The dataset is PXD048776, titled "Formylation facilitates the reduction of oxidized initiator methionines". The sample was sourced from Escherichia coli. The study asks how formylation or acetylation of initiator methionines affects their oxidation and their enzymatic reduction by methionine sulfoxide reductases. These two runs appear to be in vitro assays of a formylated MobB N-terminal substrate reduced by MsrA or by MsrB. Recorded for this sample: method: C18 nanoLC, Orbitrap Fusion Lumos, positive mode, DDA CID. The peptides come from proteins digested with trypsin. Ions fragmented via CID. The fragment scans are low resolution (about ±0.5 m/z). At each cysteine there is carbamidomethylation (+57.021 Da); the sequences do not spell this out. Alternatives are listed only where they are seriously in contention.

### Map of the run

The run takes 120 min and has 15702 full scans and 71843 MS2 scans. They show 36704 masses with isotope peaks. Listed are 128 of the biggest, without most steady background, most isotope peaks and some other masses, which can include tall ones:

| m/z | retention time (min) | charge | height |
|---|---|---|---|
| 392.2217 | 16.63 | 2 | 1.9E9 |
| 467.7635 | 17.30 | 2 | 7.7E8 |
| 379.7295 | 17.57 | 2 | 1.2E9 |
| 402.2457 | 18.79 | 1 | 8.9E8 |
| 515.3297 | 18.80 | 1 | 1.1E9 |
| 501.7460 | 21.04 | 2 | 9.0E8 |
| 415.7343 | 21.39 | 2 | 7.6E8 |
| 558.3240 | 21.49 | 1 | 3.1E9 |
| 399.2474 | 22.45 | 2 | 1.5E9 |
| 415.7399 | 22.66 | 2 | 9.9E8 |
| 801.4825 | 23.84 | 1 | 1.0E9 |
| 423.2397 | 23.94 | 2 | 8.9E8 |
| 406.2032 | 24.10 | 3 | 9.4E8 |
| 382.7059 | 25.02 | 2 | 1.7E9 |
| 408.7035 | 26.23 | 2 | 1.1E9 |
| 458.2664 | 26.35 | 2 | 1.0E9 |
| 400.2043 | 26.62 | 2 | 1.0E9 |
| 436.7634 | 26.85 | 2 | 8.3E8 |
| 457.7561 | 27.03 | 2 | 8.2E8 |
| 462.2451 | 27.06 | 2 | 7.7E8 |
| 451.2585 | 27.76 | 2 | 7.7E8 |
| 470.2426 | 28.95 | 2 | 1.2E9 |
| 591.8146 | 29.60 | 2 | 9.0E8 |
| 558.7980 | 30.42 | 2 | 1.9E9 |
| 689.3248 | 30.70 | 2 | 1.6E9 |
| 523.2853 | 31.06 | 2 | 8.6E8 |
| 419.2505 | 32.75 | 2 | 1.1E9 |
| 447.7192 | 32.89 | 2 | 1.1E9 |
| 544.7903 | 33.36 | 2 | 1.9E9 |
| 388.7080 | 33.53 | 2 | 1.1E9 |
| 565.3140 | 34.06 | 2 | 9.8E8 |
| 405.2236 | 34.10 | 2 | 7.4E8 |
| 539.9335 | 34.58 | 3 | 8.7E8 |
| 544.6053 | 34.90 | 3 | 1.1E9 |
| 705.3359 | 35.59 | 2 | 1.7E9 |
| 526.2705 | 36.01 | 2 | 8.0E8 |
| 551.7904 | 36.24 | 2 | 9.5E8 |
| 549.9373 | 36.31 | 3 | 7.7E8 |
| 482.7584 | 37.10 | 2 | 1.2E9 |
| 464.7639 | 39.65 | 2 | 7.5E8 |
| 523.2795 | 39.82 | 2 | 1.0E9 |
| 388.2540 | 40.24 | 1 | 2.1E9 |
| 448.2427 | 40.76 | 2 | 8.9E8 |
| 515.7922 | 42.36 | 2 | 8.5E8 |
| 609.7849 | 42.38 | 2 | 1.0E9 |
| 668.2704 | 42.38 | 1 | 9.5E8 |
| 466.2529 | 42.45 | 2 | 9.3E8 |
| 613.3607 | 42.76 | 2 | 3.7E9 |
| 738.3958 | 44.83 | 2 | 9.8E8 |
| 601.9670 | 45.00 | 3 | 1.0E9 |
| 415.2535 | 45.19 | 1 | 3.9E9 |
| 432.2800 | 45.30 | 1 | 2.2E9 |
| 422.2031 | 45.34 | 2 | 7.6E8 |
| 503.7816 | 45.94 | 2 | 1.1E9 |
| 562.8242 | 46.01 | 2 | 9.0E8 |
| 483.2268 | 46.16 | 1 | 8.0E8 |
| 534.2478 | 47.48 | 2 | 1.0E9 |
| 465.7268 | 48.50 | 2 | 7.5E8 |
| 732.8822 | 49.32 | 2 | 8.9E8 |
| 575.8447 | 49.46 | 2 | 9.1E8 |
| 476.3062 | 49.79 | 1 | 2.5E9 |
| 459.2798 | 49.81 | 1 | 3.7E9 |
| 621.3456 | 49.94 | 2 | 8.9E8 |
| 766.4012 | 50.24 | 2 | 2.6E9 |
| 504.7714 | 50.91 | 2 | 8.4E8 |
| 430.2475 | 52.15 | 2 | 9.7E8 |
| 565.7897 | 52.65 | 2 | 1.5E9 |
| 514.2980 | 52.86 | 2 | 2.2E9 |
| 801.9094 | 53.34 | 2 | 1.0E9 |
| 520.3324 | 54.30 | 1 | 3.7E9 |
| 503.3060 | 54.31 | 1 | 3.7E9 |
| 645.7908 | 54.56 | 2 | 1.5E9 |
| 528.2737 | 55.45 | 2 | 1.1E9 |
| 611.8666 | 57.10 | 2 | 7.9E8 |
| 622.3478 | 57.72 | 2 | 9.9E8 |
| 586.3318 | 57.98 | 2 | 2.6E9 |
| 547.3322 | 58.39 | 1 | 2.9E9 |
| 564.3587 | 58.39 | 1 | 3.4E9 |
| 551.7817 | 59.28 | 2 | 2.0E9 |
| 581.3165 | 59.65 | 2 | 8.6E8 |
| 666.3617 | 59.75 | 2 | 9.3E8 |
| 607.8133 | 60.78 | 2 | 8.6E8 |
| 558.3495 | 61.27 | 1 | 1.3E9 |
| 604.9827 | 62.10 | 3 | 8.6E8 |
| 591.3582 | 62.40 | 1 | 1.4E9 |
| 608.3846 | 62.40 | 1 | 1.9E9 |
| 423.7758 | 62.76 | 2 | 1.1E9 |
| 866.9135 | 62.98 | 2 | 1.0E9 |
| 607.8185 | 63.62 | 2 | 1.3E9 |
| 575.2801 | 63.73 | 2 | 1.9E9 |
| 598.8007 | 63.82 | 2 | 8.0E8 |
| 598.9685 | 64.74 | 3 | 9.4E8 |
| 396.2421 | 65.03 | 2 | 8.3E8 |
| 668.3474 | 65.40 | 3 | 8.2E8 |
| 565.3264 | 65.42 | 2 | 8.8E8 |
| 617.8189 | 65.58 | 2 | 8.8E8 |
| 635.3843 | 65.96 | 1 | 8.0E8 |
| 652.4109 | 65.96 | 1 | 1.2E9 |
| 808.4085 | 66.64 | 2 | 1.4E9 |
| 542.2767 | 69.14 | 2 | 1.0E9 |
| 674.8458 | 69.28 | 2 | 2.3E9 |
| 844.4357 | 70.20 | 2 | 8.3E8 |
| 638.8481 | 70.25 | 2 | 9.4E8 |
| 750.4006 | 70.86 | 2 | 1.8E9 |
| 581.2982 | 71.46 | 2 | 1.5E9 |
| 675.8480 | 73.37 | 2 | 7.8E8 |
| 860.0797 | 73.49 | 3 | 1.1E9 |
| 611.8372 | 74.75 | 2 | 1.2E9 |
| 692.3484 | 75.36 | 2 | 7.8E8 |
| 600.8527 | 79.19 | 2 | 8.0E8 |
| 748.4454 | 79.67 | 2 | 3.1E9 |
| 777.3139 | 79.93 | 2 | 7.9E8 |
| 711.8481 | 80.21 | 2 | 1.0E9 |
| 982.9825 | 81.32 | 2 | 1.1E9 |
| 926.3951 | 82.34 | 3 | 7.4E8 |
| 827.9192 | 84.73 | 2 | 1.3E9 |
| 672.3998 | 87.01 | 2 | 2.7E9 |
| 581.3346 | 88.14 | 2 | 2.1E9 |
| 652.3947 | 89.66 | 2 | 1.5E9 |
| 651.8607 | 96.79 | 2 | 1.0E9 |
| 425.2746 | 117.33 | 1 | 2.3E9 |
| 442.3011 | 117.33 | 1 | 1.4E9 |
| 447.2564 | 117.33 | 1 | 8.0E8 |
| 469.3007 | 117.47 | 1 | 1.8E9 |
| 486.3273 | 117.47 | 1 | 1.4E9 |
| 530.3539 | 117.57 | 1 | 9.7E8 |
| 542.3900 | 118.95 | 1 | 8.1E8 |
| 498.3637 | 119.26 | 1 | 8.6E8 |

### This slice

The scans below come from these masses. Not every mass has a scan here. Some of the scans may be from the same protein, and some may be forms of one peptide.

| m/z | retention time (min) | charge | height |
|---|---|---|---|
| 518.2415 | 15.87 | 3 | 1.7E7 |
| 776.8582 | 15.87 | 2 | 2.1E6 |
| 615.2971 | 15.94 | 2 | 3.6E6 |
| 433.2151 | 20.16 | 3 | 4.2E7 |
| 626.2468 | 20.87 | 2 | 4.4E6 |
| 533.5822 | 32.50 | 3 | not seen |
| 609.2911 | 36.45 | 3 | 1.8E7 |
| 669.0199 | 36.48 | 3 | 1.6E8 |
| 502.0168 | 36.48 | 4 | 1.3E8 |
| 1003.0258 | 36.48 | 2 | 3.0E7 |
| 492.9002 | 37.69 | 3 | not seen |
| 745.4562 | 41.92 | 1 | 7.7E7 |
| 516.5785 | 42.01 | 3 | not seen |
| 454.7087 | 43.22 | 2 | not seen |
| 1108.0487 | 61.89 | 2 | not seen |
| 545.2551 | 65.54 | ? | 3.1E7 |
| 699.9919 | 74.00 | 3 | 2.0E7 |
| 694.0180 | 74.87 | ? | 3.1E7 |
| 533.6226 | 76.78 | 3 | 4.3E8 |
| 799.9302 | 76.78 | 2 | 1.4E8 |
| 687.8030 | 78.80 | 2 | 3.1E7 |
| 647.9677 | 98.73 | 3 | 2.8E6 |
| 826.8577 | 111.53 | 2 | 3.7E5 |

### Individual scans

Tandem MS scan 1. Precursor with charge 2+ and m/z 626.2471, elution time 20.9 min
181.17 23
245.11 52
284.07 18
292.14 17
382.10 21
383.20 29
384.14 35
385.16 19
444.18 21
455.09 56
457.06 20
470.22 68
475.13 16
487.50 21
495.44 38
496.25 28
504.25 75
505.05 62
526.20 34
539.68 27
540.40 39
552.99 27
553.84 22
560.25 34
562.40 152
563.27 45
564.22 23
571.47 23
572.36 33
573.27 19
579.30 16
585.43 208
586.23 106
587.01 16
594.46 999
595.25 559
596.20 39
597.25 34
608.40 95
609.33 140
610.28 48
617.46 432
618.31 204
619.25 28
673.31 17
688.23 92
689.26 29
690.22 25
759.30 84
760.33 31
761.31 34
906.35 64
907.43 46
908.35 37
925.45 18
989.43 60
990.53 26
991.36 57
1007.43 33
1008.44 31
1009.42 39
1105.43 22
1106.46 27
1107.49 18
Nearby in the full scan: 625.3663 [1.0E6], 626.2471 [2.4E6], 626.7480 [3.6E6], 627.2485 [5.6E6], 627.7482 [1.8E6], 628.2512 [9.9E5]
Peak assignments: y3 +CYK at 470.22, y7 at 906.35, y8 +T at 1007.43, y8(2+) at 504.25, b2 +M[Oxidation]P at 245.11, b9 at 1105.43, y8-H2O at 989.43, p-H2O(2+) at 617.46, y7 isotope at 907.43
Match: M[Oxidation]PTMAAM[Dioxidation]CYK
How sure: unlikely
Lower-ranked matches: M[Oxidation]PTM[Dioxidation]AAMCYK (unlikely)
Too few site-determining ions to place the modification firmly.

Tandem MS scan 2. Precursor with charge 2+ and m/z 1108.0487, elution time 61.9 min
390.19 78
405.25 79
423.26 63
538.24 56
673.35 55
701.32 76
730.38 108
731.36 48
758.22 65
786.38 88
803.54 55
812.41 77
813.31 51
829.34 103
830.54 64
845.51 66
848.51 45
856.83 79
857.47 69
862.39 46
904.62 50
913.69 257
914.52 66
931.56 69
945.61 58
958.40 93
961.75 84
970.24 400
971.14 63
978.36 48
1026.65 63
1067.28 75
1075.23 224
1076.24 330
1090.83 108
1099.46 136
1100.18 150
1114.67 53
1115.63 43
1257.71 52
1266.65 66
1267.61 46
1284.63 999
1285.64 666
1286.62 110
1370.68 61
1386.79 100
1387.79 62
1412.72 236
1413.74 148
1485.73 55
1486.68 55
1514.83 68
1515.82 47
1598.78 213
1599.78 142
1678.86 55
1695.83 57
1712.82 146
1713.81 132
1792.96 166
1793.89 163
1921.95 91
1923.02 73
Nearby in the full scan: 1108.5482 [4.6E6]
Peak assignments: y3 +EFK at 423.26, y4 +D at 538.24, y5 +Y at 701.32, y6 +Q at 829.34, y7 +E at 958.40, y10 +PTQ at 1284.63, y11 +K at 1412.72, y13 +GE at 1598.78, y14 +N at 1712.82, y16(2+) +LL at 970.24, b3 +YIL at 390.19, b7 at 803.54, b8 +K at 931.56, b11 +PTQ at 1257.71, b12 +E at 1386.79, b13 +Q at 1514.83, b15 +YD at 1792.96, b16 +E at 1921.95, y3-H2O at 405.25, y6-NH3 at 812.41, y10-H2O at 1266.65, y14-NH3 at 1695.83, y15-H2O(2+) at 904.62, b7-NH3 at 786.38, y15(2+) or b8-H2O at 913.69, y6-NH3 isotope at 813.31, y6 isotope at 830.54, y10 isotope at 1285.64, b12 isotope at 1387.79, y11 isotope at 1413.74, b13 isotope at 1515.82, y13 isotope at 1599.78, y14 isotope at 1713.81, b15 isotope at 1793.89, b16 isotope at 1923.02
Match: YILLNGEKPTQEQYDEFK
How sure: confident

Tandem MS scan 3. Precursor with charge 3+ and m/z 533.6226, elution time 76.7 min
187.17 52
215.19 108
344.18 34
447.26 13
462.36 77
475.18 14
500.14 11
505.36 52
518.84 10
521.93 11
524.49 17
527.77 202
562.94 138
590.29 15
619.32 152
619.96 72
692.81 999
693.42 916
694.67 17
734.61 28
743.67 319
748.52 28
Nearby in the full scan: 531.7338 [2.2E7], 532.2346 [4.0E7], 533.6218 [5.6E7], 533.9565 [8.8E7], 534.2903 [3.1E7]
Peak assignments: y9(2+) at 505.36, y10(2+) +D at 562.94, y12(2+) +FI at 692.81, y12(3+) at 462.36, y13(2+) +T at 743.67, b2 +IT at 215.19, b5 +FID at 590.29, y13-H2O(2+) at 734.61, b3-H2O at 344.18, a2 at 187.17, y11(2+) or a6 at 619.32, p-H2O(3+) at 527.77
Match: ITFIDGDEGILLHR
How sure: probable

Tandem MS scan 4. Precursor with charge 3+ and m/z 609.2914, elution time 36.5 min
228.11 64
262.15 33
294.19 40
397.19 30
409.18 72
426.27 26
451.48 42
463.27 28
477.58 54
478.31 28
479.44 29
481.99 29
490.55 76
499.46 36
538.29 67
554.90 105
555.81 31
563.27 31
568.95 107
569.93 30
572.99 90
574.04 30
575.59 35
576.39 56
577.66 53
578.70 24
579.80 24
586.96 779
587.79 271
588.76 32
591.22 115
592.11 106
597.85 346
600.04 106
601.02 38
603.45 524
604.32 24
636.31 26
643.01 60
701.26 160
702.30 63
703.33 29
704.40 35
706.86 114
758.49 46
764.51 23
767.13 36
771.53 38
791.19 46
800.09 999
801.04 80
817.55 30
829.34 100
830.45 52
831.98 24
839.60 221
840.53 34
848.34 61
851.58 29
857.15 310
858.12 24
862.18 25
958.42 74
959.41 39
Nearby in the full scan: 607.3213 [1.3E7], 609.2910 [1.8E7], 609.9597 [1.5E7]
Compared with scan 2, this peptide measures about 389.23 Da lighter. Shared peaks include scan 2's y4, y5, y6 and y7.
Peak assignments: y2 +FK at 294.19, y4 +DE at 538.29, y5 +Y at 701.26, y6 +Q at 829.34, y7 +E at 958.42, y11(2+) at 706.86, y12(2+) +E at 771.53, y13(2+) +G at 800.09, y14(2+) +N at 857.15, b2 +LN at 228.11, b10(2+) at 563.27, b4-NH3 at 397.19, p-H2O(3+) at 603.45, y6 isotope at 830.45, y7 isotope at 959.41
Match: LNGEKPTQEQYDEFK
How sure: confident

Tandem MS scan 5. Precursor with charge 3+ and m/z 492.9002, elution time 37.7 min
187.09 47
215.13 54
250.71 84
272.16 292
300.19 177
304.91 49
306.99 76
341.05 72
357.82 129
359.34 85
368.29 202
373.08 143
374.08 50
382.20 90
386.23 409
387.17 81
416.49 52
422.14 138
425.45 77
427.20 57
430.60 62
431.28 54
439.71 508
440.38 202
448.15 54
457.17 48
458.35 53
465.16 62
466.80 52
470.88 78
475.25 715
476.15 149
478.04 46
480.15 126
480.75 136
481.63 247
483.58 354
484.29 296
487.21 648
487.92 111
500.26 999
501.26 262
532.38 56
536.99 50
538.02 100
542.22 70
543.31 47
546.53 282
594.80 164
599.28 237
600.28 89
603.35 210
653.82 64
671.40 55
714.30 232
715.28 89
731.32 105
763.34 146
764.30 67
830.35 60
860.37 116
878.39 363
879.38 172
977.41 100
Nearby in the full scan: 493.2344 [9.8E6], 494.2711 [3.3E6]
Peak assignments: y2 +PR at 272.16, y3 +N at 386.23, y4 +N at 500.26, y4(2+) at 250.71, y5 +V at 599.28, y5(2+) at 300.19, y6 +D at 714.30, y6(2+) at 357.82, b3 +FYH at 448.15, b6 +DSL at 763.34, b6(2+) at 382.20, b7 +D at 878.39, b7(2+) at 439.71, b8 +V at 977.41, b9(2+) +N at 546.53, b10(2+) +N at 603.35, y3-H2O at 368.29, b7-H2O at 860.37, p-H2O(3+) at 487.21, y3 isotope at 387.17, y4 isotope at 501.26, y5 isotope at 600.28, y6 isotope at 715.28, b6 isotope at 764.30, b7 isotope at 879.38
Match: FYHDSLDVNNPR
How sure: confident

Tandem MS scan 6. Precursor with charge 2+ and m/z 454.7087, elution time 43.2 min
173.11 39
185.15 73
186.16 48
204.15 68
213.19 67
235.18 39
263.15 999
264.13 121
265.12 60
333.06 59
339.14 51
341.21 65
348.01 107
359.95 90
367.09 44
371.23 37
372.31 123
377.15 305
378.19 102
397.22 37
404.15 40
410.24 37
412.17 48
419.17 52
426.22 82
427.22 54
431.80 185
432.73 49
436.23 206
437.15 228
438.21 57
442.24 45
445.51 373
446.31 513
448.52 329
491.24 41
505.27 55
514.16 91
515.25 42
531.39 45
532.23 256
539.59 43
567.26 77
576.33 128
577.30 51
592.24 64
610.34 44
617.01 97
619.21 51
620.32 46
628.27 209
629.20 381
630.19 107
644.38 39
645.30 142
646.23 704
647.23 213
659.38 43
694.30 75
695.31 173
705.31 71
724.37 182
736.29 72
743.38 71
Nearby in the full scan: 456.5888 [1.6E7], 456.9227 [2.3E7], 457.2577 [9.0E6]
Peak assignments: y2 +PF at 263.15, y3 +N at 377.15, y5 +GA at 505.27, y6 +S at 592.24, y8 +GS at 736.29, b2 +TA at 173.11, b5 +GSS at 404.15, b7 +GA at 532.23, b8 +N at 646.23, b9 +P at 743.38, b7-H2O at 514.16, b8-H2O at 628.27, b8-NH3 at 629.20, p-H2O(2+) at 445.51, y3 isotope at 378.19, b7-H2O isotope at 515.25, b8-NH3 isotope at 630.19, b8 isotope at 647.23
Match: TAGSSGANPF
How sure: confident

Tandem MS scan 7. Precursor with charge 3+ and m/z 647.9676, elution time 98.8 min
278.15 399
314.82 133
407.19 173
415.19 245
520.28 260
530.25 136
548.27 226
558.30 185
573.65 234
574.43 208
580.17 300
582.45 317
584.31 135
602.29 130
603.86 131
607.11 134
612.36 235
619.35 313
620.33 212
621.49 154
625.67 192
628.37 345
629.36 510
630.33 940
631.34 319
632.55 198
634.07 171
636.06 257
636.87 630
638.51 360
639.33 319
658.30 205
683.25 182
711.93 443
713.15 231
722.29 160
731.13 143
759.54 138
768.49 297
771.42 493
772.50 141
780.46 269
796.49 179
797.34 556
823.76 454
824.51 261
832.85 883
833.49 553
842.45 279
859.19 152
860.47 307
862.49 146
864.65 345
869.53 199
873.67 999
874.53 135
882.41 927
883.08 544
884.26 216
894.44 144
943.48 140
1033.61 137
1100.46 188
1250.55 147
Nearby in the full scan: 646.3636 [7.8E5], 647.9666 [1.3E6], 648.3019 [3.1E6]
Peak assignments: y2 +VC at 278.15, y3 +E at 407.19, y4 +L at 520.28, y5 +Y at 683.25, y6 +N at 797.34, y9 +TDS at 1100.46, b4 at 415.19, b5 +D at 530.25, b6 +Q at 658.30, b7 +L at 771.42, b8 +A at 842.45, b9 +T at 943.48, b11(2+) +DS at 573.65, b12(2+) +N at 630.33, b13(2+) +Y at 711.93, b14(2+) +L at 768.49, b15(2+) +E at 832.85, b16(2+) +V at 882.41, b14-H2O(2+) at 759.54, b16-H2O(2+) at 873.67, b7 isotope at 772.50
Match: GFPIDQLATDSNYLEVC
How sure: confident

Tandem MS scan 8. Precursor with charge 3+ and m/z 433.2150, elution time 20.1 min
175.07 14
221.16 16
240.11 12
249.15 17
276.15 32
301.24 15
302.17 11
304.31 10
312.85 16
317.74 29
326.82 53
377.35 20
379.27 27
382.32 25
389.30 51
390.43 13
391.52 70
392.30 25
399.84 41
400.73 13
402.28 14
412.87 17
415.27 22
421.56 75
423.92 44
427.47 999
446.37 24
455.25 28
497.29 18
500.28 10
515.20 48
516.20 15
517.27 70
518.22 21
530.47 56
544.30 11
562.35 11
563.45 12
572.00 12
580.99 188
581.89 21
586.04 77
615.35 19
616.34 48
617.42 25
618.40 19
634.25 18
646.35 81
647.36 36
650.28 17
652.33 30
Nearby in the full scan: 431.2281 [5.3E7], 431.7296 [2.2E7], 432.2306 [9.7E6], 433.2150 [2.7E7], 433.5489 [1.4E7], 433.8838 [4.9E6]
Peak assignments: y2 +TR at 276.15, y3 +I at 389.30, y4 +Q at 517.27, y5 +E at 646.35, y8(2+) +M[Dioxidation]IH at 530.47, y9(2+) +T at 580.99, b4 at 515.20, b5 +H at 652.33, b5(2+) at 326.82, b7(2+) +EQ at 455.25, p-H2O(3+) at 427.47, y3 isotope at 390.43, b4 isotope at 516.20, y4 isotope at 518.22, y5 isotope at 647.36
Match: HTM[Dioxidation]IHEQITR
How sure: probable

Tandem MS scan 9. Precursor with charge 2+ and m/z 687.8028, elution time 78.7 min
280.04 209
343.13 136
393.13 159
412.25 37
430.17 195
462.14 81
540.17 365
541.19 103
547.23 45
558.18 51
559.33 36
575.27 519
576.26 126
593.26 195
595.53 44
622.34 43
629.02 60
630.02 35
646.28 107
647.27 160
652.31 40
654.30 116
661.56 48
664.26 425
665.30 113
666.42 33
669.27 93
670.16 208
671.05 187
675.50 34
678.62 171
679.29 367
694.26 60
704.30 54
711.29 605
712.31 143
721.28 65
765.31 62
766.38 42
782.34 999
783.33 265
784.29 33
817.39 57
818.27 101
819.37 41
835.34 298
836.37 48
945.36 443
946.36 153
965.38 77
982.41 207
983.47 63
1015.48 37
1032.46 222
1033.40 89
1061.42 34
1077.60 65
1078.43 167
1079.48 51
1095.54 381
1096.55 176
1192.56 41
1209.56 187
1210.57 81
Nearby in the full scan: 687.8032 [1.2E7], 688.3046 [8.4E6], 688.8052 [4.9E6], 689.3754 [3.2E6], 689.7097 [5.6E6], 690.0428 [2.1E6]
Peak assignments: y2 +NM[Oxidation] at 280.04, y3 +L at 393.13, y4 +F at 540.17, y5 +N at 654.30, y6 +G at 711.29, y7 +A at 782.34, y8 +Y at 945.36, y9 +S at 1032.46, b3 +NDL at 343.13, b4 +S at 430.17, b5 +Y at 593.26, b6 +A at 664.26, b7 +G at 721.28, b8 +N at 835.34, b9 +F at 982.41, b10 +L at 1095.54, b11 +N at 1209.56, y6-NH3 at 694.26, y7-NH3 at 765.31, y9-NH3 at 1015.48, b4-H2O at 412.25, b5-H2O at 575.27, b6-H2O at 646.28, b6-NH3 at 647.27, b7-NH3 at 704.30, b8-H2O at 817.39, b8-NH3 at 818.27, b9-NH3 at 965.38, b10-H2O at 1077.60, b10-NH3 at 1078.43, b11-NH3 at 1192.56, p-H2O(2+) at 678.62, y4 isotope at 541.19, b6 isotope at 665.30, y6 isotope at 712.31, y7 isotope at 783.33, b8-NH3 isotope at 819.37, b8 isotope at 836.37, y8 isotope at 946.36, b9 isotope at 983.47, y9 isotope at 1033.40, b10-NH3 isotope at 1079.48, b10 isotope at 1096.55, b11 isotope at 1210.57
Match: NDLSYAGNFLNM[Oxidation]
How sure: confident

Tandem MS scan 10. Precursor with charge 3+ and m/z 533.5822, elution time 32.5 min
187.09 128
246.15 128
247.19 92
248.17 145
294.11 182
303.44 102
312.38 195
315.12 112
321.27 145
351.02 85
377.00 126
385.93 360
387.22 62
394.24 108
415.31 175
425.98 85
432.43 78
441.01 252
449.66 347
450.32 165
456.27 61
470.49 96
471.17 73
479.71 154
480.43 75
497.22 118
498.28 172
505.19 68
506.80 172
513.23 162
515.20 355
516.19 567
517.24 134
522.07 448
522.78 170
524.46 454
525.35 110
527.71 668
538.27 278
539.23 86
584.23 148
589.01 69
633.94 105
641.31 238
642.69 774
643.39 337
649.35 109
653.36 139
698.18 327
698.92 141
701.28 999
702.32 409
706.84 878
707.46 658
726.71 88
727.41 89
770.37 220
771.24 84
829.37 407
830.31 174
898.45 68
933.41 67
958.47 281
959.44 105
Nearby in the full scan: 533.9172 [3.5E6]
Relative to scan 4, this peptide measures about 227.13 Da lighter. The peaks in common include that scan's y2, y4, y5, y6, y7 and y11(2+). Shifted by that mass, divided by the ion's charge: scan 4's b10(2+) to 449.66 (b8(2+) here).
Peak assignments: y2 +FK at 294.11, y4 +DE at 538.27, y5 +Y at 701.28, y6 +Q at 829.37, y6(2+) at 415.31, y7 +E at 958.47, y7(2+) at 479.71, y10(2+) +PTQ at 642.69, y11(2+) +K at 706.84, b2 +GE at 187.09, b3 +K at 315.12, b5 +PT at 513.23, b6 +Q at 641.31, b6(2+) at 321.27, b7 +E at 770.37, b7(2+) at 385.93, b8 +Q at 898.45, b8(2+) at 449.66, b10(2+) +YD at 589.01, b11(2+) +E at 653.36, y10-H2O(2+) at 633.94, b4-H2O at 394.24, b6-H2O(2+) at 312.38, p-H2O(3+) at 527.71, y4 isotope at 539.23, y5 isotope at 702.32, b7 isotope at 771.24, y6 isotope at 830.31, y7 isotope at 959.44
Match: GEKPTQEQYDEFK
How sure: confident

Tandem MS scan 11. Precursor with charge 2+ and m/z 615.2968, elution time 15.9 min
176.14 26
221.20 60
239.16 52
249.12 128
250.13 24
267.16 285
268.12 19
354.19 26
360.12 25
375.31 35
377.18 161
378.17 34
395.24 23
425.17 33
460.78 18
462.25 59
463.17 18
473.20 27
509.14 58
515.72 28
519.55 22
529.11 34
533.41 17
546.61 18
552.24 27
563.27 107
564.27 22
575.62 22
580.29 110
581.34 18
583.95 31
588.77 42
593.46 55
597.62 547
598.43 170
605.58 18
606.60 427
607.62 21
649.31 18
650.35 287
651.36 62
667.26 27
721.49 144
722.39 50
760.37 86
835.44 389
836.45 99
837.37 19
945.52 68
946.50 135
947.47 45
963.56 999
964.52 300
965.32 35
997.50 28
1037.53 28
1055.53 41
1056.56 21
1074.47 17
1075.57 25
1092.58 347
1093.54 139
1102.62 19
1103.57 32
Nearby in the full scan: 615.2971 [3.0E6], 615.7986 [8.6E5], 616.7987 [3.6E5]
Peak assignments: y3 +TVR at 375.31, y4 +S at 462.25, y6 +ST at 650.35, y7 +A at 721.49, y8 +N at 835.44, y9 +Q at 963.56, y10 +E at 1092.58, b2 +HE at 267.16, b3 +Q at 395.24, b4 +N at 509.14, b5 +A at 580.29, b6 +S at 667.26, b10 at 1055.53, y9-H2O at 945.52, y9-NH3 at 946.50, y10-NH3 at 1075.57, b2-H2O at 249.12, b3-H2O at 377.18, b6-H2O at 649.31, b10-H2O at 1037.53, a2 at 239.16, a5 at 552.24, y5 or b5-NH3 at 563.27, p-H2O(2+) at 606.60, y4 isotope at 463.17, b5 isotope at 581.34, y6 isotope at 651.36, y7 isotope at 722.39, y8 isotope at 836.45, y9-NH3 isotope at 947.47, y9 isotope at 964.52, b10 isotope at 1056.56, y10 isotope at 1093.54
Match: HEQNASTSTVR
How sure: confident

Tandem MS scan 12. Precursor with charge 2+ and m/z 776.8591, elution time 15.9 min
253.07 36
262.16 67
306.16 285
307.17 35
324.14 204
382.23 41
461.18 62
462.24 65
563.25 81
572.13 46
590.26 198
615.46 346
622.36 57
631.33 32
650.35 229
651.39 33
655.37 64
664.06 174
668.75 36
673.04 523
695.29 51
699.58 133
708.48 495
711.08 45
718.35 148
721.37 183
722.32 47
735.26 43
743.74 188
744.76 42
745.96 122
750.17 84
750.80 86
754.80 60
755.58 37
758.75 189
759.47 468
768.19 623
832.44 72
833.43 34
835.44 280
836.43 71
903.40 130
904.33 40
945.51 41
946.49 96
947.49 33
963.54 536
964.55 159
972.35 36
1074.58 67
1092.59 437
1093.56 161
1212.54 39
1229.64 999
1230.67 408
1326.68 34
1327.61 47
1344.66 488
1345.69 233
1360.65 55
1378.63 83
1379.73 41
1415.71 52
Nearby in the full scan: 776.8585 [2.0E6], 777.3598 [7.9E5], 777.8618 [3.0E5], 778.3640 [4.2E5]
Against scan 11, the neutral mass is about 323.12 Da heavier. The peaks in common include scan 11's y4, y6, y7, y8, y9 and y10. Shifted by that mass: scan 11's b2 to 590.26 (b5 here), b3 to 718.35 (b6 here), b4 to 832.44 (b7 here), b5 to 903.40 (b8 here), b10 to 1378.63 (b13 here).
Peak assignments: y4 at 462.24, y5 +T at 563.25, y6 +S at 650.35, y7 +A at 721.37, y8 +N at 835.44, y9 +Q at 963.54, y10 +E at 1092.59, y11 +H at 1229.64, y11(2+) at 615.46, y12 +D at 1344.66, y12(2+) at 673.04, y13 +A at 1415.71, y13(2+) at 708.48, b3 +HAD at 324.14, b4 +H at 461.18, b5 +E at 590.26, b6 +Q at 718.35, b7 +N at 832.44, b8 +A at 903.40, b13 at 1378.63, y9-H2O at 945.51, y9-NH3 at 946.49, y11-NH3 at 1212.54, y12-H2O at 1326.68, y12-NH3 at 1327.61, y12-H2O(2+) at 664.06, y13-H2O(2+) at 699.58, b3-H2O at 306.16, b5-H2O at 572.13, b9-H2O at 972.35, b13-H2O at 1360.65, p-H2O(2+) at 768.19, y6 isotope at 651.39, y7 isotope at 722.32, b7 isotope at 833.43, y8 isotope at 836.43, b8 isotope at 904.33, y9-NH3 isotope at 947.49, y9 isotope at 964.55, y10 isotope at 1093.56, y11 isotope at 1230.67, y12 isotope at 1345.69, b13 isotope at 1379.73
Match: HADHEQNASTSTVR
How sure: confident

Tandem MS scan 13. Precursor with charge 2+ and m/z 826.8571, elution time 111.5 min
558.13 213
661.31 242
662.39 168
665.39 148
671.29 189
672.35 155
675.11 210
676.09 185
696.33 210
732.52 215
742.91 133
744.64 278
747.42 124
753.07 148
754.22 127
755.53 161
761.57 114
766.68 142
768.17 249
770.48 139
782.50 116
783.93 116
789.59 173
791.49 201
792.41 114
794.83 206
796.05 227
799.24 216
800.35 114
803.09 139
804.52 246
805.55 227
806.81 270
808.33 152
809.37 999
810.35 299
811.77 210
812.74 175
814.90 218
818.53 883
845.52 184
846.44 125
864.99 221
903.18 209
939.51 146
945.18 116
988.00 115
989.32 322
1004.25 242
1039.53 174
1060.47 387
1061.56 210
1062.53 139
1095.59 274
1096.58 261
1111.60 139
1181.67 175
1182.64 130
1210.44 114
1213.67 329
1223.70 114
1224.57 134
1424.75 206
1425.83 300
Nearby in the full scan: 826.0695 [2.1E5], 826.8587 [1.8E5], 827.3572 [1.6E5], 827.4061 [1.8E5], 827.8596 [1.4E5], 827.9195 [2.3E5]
Peak assignments: y4 at 558.13, y5 +L at 671.29, y8 +GNF at 989.32, y9 +A at 1060.47, y10 +Y at 1223.70, b10 at 1095.59, y9 isotope at 1061.56
Match: NDLSYAGNFLNM[Oxidation]MF
How sure: unlikely
Lower-ranked matches: NDLSYAGNFLNMM[Oxidation]F (unlikely)
Too few site-determining ions to place the modification firmly.

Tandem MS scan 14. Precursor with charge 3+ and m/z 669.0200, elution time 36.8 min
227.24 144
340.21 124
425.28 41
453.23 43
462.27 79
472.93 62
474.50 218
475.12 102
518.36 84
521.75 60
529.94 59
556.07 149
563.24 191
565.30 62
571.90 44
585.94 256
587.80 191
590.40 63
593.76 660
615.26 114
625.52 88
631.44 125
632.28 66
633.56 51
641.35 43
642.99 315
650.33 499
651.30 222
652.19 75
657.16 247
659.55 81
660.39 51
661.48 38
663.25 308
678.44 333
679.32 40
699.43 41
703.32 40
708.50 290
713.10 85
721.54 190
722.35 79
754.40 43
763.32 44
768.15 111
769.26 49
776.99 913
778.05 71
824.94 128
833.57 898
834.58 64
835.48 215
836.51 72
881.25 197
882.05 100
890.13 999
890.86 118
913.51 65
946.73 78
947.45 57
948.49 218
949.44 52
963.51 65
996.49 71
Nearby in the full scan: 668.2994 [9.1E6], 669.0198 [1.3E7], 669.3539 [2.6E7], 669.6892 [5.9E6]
Against scan 12, this peptide measures about 452.33 Da heavier. Shared peaks include that scan's y4, y5, y6, y7, y8, y9, y11(2+) and y13(2+). Moved by the same mass: scan 12's b4 to 913.51 (b8 here).
Peak assignments: y4 at 462.27, y5 +T at 563.24, y6 +S at 650.33, y7 +A at 721.54, y8 +N at 835.48, y9 +Q at 963.51, y11(2+) +HE at 615.26, y13(2+) +AD at 708.50, y14(2+) +H at 776.99, y14(3+) at 518.36, y15(2+) +L at 833.57, y15(3+) at 556.07, y16(2+) +I at 890.13, y16(3+) at 593.76, y17(2+) +L at 946.73, y17(3+) at 631.44, b2 +IL at 227.24, b3 +I at 340.21, b4 +L at 453.23, b5 +H at 590.40, b8 +ADH at 913.51, b9(2+) +E at 521.75, b10(2+) +Q at 585.94, b11(2+) +N at 642.99, b12(2+) +A at 678.44, y7-H2O at 703.32, b13-H2O(2+) at 713.10, p-H2O(3+) at 663.25, y6 isotope at 651.30, y7 isotope at 722.35, y8 isotope at 836.51
Match: ILILHADHEQNASTSTVR
How sure: confident

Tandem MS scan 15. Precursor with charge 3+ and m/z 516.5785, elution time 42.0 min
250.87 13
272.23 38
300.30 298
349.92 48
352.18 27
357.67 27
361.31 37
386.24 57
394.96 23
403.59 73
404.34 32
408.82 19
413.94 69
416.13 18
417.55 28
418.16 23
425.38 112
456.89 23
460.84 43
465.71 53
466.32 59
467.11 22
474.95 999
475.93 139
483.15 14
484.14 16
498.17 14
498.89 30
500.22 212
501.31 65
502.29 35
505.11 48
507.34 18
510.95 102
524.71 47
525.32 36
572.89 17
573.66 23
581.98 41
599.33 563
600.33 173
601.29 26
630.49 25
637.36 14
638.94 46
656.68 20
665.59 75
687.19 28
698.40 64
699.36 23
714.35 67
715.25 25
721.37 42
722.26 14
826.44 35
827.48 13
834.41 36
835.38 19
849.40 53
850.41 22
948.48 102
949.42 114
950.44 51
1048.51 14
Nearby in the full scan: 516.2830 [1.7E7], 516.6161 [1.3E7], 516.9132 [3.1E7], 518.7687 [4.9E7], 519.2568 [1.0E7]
Relative to scan 5, the neutral mass is about 71.03 Da heavier. Shared peaks include scan 5's y2, y3, y4, y5, y5(2+), y6 and y6(2+). Shifted by that mass, divided by the ion's charge: that scan's b6 to 834.41 (b7 here), b7 to 949.42 (b8 here), b7(2+) to 474.95 (b8(2+) here), b8 to 1048.51 (b9 here), b10(2+) to 638.94 (b11(2+) here).
Peak assignments: y2 +PR at 272.23, y3 +N at 386.24, y4 +N at 500.22, y5 +V at 599.33, y5(2+) at 300.30, y6 +D at 714.35, y6(2+) at 357.67, y7 +L at 827.48, b6 at 721.37, b6(2+) at 361.31, b7 +L at 834.41, b8 +D at 949.42, b8(2+) at 474.95, b9 +V at 1048.51, b9(2+) at 524.71, b11(2+) +NN at 638.94, p-H2O(3+) at 510.95, y5 isotope at 600.33, y6 isotope at 715.25, b6 isotope at 722.26, b7 isotope at 835.38, b8 isotope at 950.44
Match: AFYHDSLDVNNPR
How sure: confident

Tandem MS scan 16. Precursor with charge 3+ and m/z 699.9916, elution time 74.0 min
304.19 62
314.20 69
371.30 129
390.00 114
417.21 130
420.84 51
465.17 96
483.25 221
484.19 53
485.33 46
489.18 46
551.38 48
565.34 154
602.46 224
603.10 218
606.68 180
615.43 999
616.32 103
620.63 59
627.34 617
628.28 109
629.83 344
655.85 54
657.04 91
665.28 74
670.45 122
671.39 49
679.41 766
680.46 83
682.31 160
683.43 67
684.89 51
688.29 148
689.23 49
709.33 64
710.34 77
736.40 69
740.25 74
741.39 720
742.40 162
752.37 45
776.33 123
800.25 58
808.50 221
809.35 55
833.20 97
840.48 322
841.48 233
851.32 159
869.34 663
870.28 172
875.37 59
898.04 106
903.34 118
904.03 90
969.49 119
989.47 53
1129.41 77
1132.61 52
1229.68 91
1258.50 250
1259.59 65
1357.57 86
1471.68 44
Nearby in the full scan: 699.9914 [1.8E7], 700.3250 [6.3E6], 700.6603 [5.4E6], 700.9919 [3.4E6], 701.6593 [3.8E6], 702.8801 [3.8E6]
Peak assignments: y2 +ER at 304.19, y3 +L at 417.21, y5 +PI at 627.34, y5(2+) at 314.20, y6 +N at 741.39, y6(2+) at 371.30, y7 +V at 840.48, y7(2+) at 420.84, y8 +E at 969.49, y9 +Y at 1132.61, y10 +P at 1229.68, y10(2+) at 615.43, y13(2+) +PCE at 808.50, b4 at 483.25, b6 +PC at 740.25, b7 +E at 869.34, b9 +PY at 1129.41, b9(2+) at 565.34, b10 +E at 1258.50, b10(2+) at 629.83, b11 +V at 1357.57, b11(2+) at 679.41, b12 +N at 1471.68, b12(2+) at 736.40, b15(2+) +PIL at 898.04, b4-H2O at 465.17, b7-H2O at 851.32, b10-H2O(2+) at 620.63, b11-H2O(2+) at 670.45, b4 isotope at 484.19, y5 isotope at 628.28, y6 isotope at 742.40, b7 isotope at 870.28, b10 isotope at 1259.59
Match: M[Oxidation]FSTPCEPYEVNPILER
How sure: confident

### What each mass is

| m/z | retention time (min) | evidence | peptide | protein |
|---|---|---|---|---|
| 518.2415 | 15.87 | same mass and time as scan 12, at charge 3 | HADHEQNASTSTVR | gltA |
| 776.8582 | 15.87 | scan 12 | HADHEQNASTSTVR | gltA |
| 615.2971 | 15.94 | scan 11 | HEQNASTSTVR | gltA |
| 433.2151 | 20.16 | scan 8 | HTM[Dioxidation]IHEQITR | gltA |
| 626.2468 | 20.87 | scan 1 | M[Oxidation]PTMAAM[Dioxidation]CYK (only a guess) | gltA, if the peptide is right |
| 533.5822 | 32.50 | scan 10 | GEKPTQEQYDEFK | gltA |
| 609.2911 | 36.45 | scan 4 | LNGEKPTQEQYDEFK | gltA |
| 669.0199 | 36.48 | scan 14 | ILILHADHEQNASTSTVR | gltA |
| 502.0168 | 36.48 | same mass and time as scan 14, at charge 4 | ILILHADHEQNASTSTVR | gltA |
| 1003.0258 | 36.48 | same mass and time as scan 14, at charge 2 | ILILHADHEQNASTSTVR | gltA |
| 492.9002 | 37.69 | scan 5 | FYHDSLDVNNPR | gltA |
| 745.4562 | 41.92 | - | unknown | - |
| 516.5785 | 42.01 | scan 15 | AFYHDSLDVNNPR | gltA |
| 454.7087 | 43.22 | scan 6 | TAGSSGANPF | gltA |
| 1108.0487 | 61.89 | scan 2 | YILLNGEKPTQEQYDEFK | gltA |
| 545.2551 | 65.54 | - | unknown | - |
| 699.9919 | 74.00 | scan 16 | M[Oxidation]FSTPCEPYEVNPILER | gltA |
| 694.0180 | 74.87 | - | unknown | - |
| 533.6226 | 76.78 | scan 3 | ITFIDGDEGILLHR | gltA |
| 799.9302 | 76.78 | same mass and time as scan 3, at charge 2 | ITFIDGDEGILLHR | gltA |
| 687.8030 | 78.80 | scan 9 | NDLSYAGNFLNM[Oxidation] | gltA |
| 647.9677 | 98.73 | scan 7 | GFPIDQLATDSNYLEVC | gltA |
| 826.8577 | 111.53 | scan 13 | NDLSYAGNFLNM[Oxidation]MF (only a guess) | gltA, if the peptide is right |

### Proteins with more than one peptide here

- Scans 2, 3, 4, 5, 6, 7, 8, 9, 10, 11, 12, 14, 15 and 16: 14 peptides of Citrate synthase (gltA, P0ABH7). These scans cover residues 57-105, 111-120, 144-156, 190-218 and 223-250 of its 427 residues. Scans 1 and 13 may belong here too.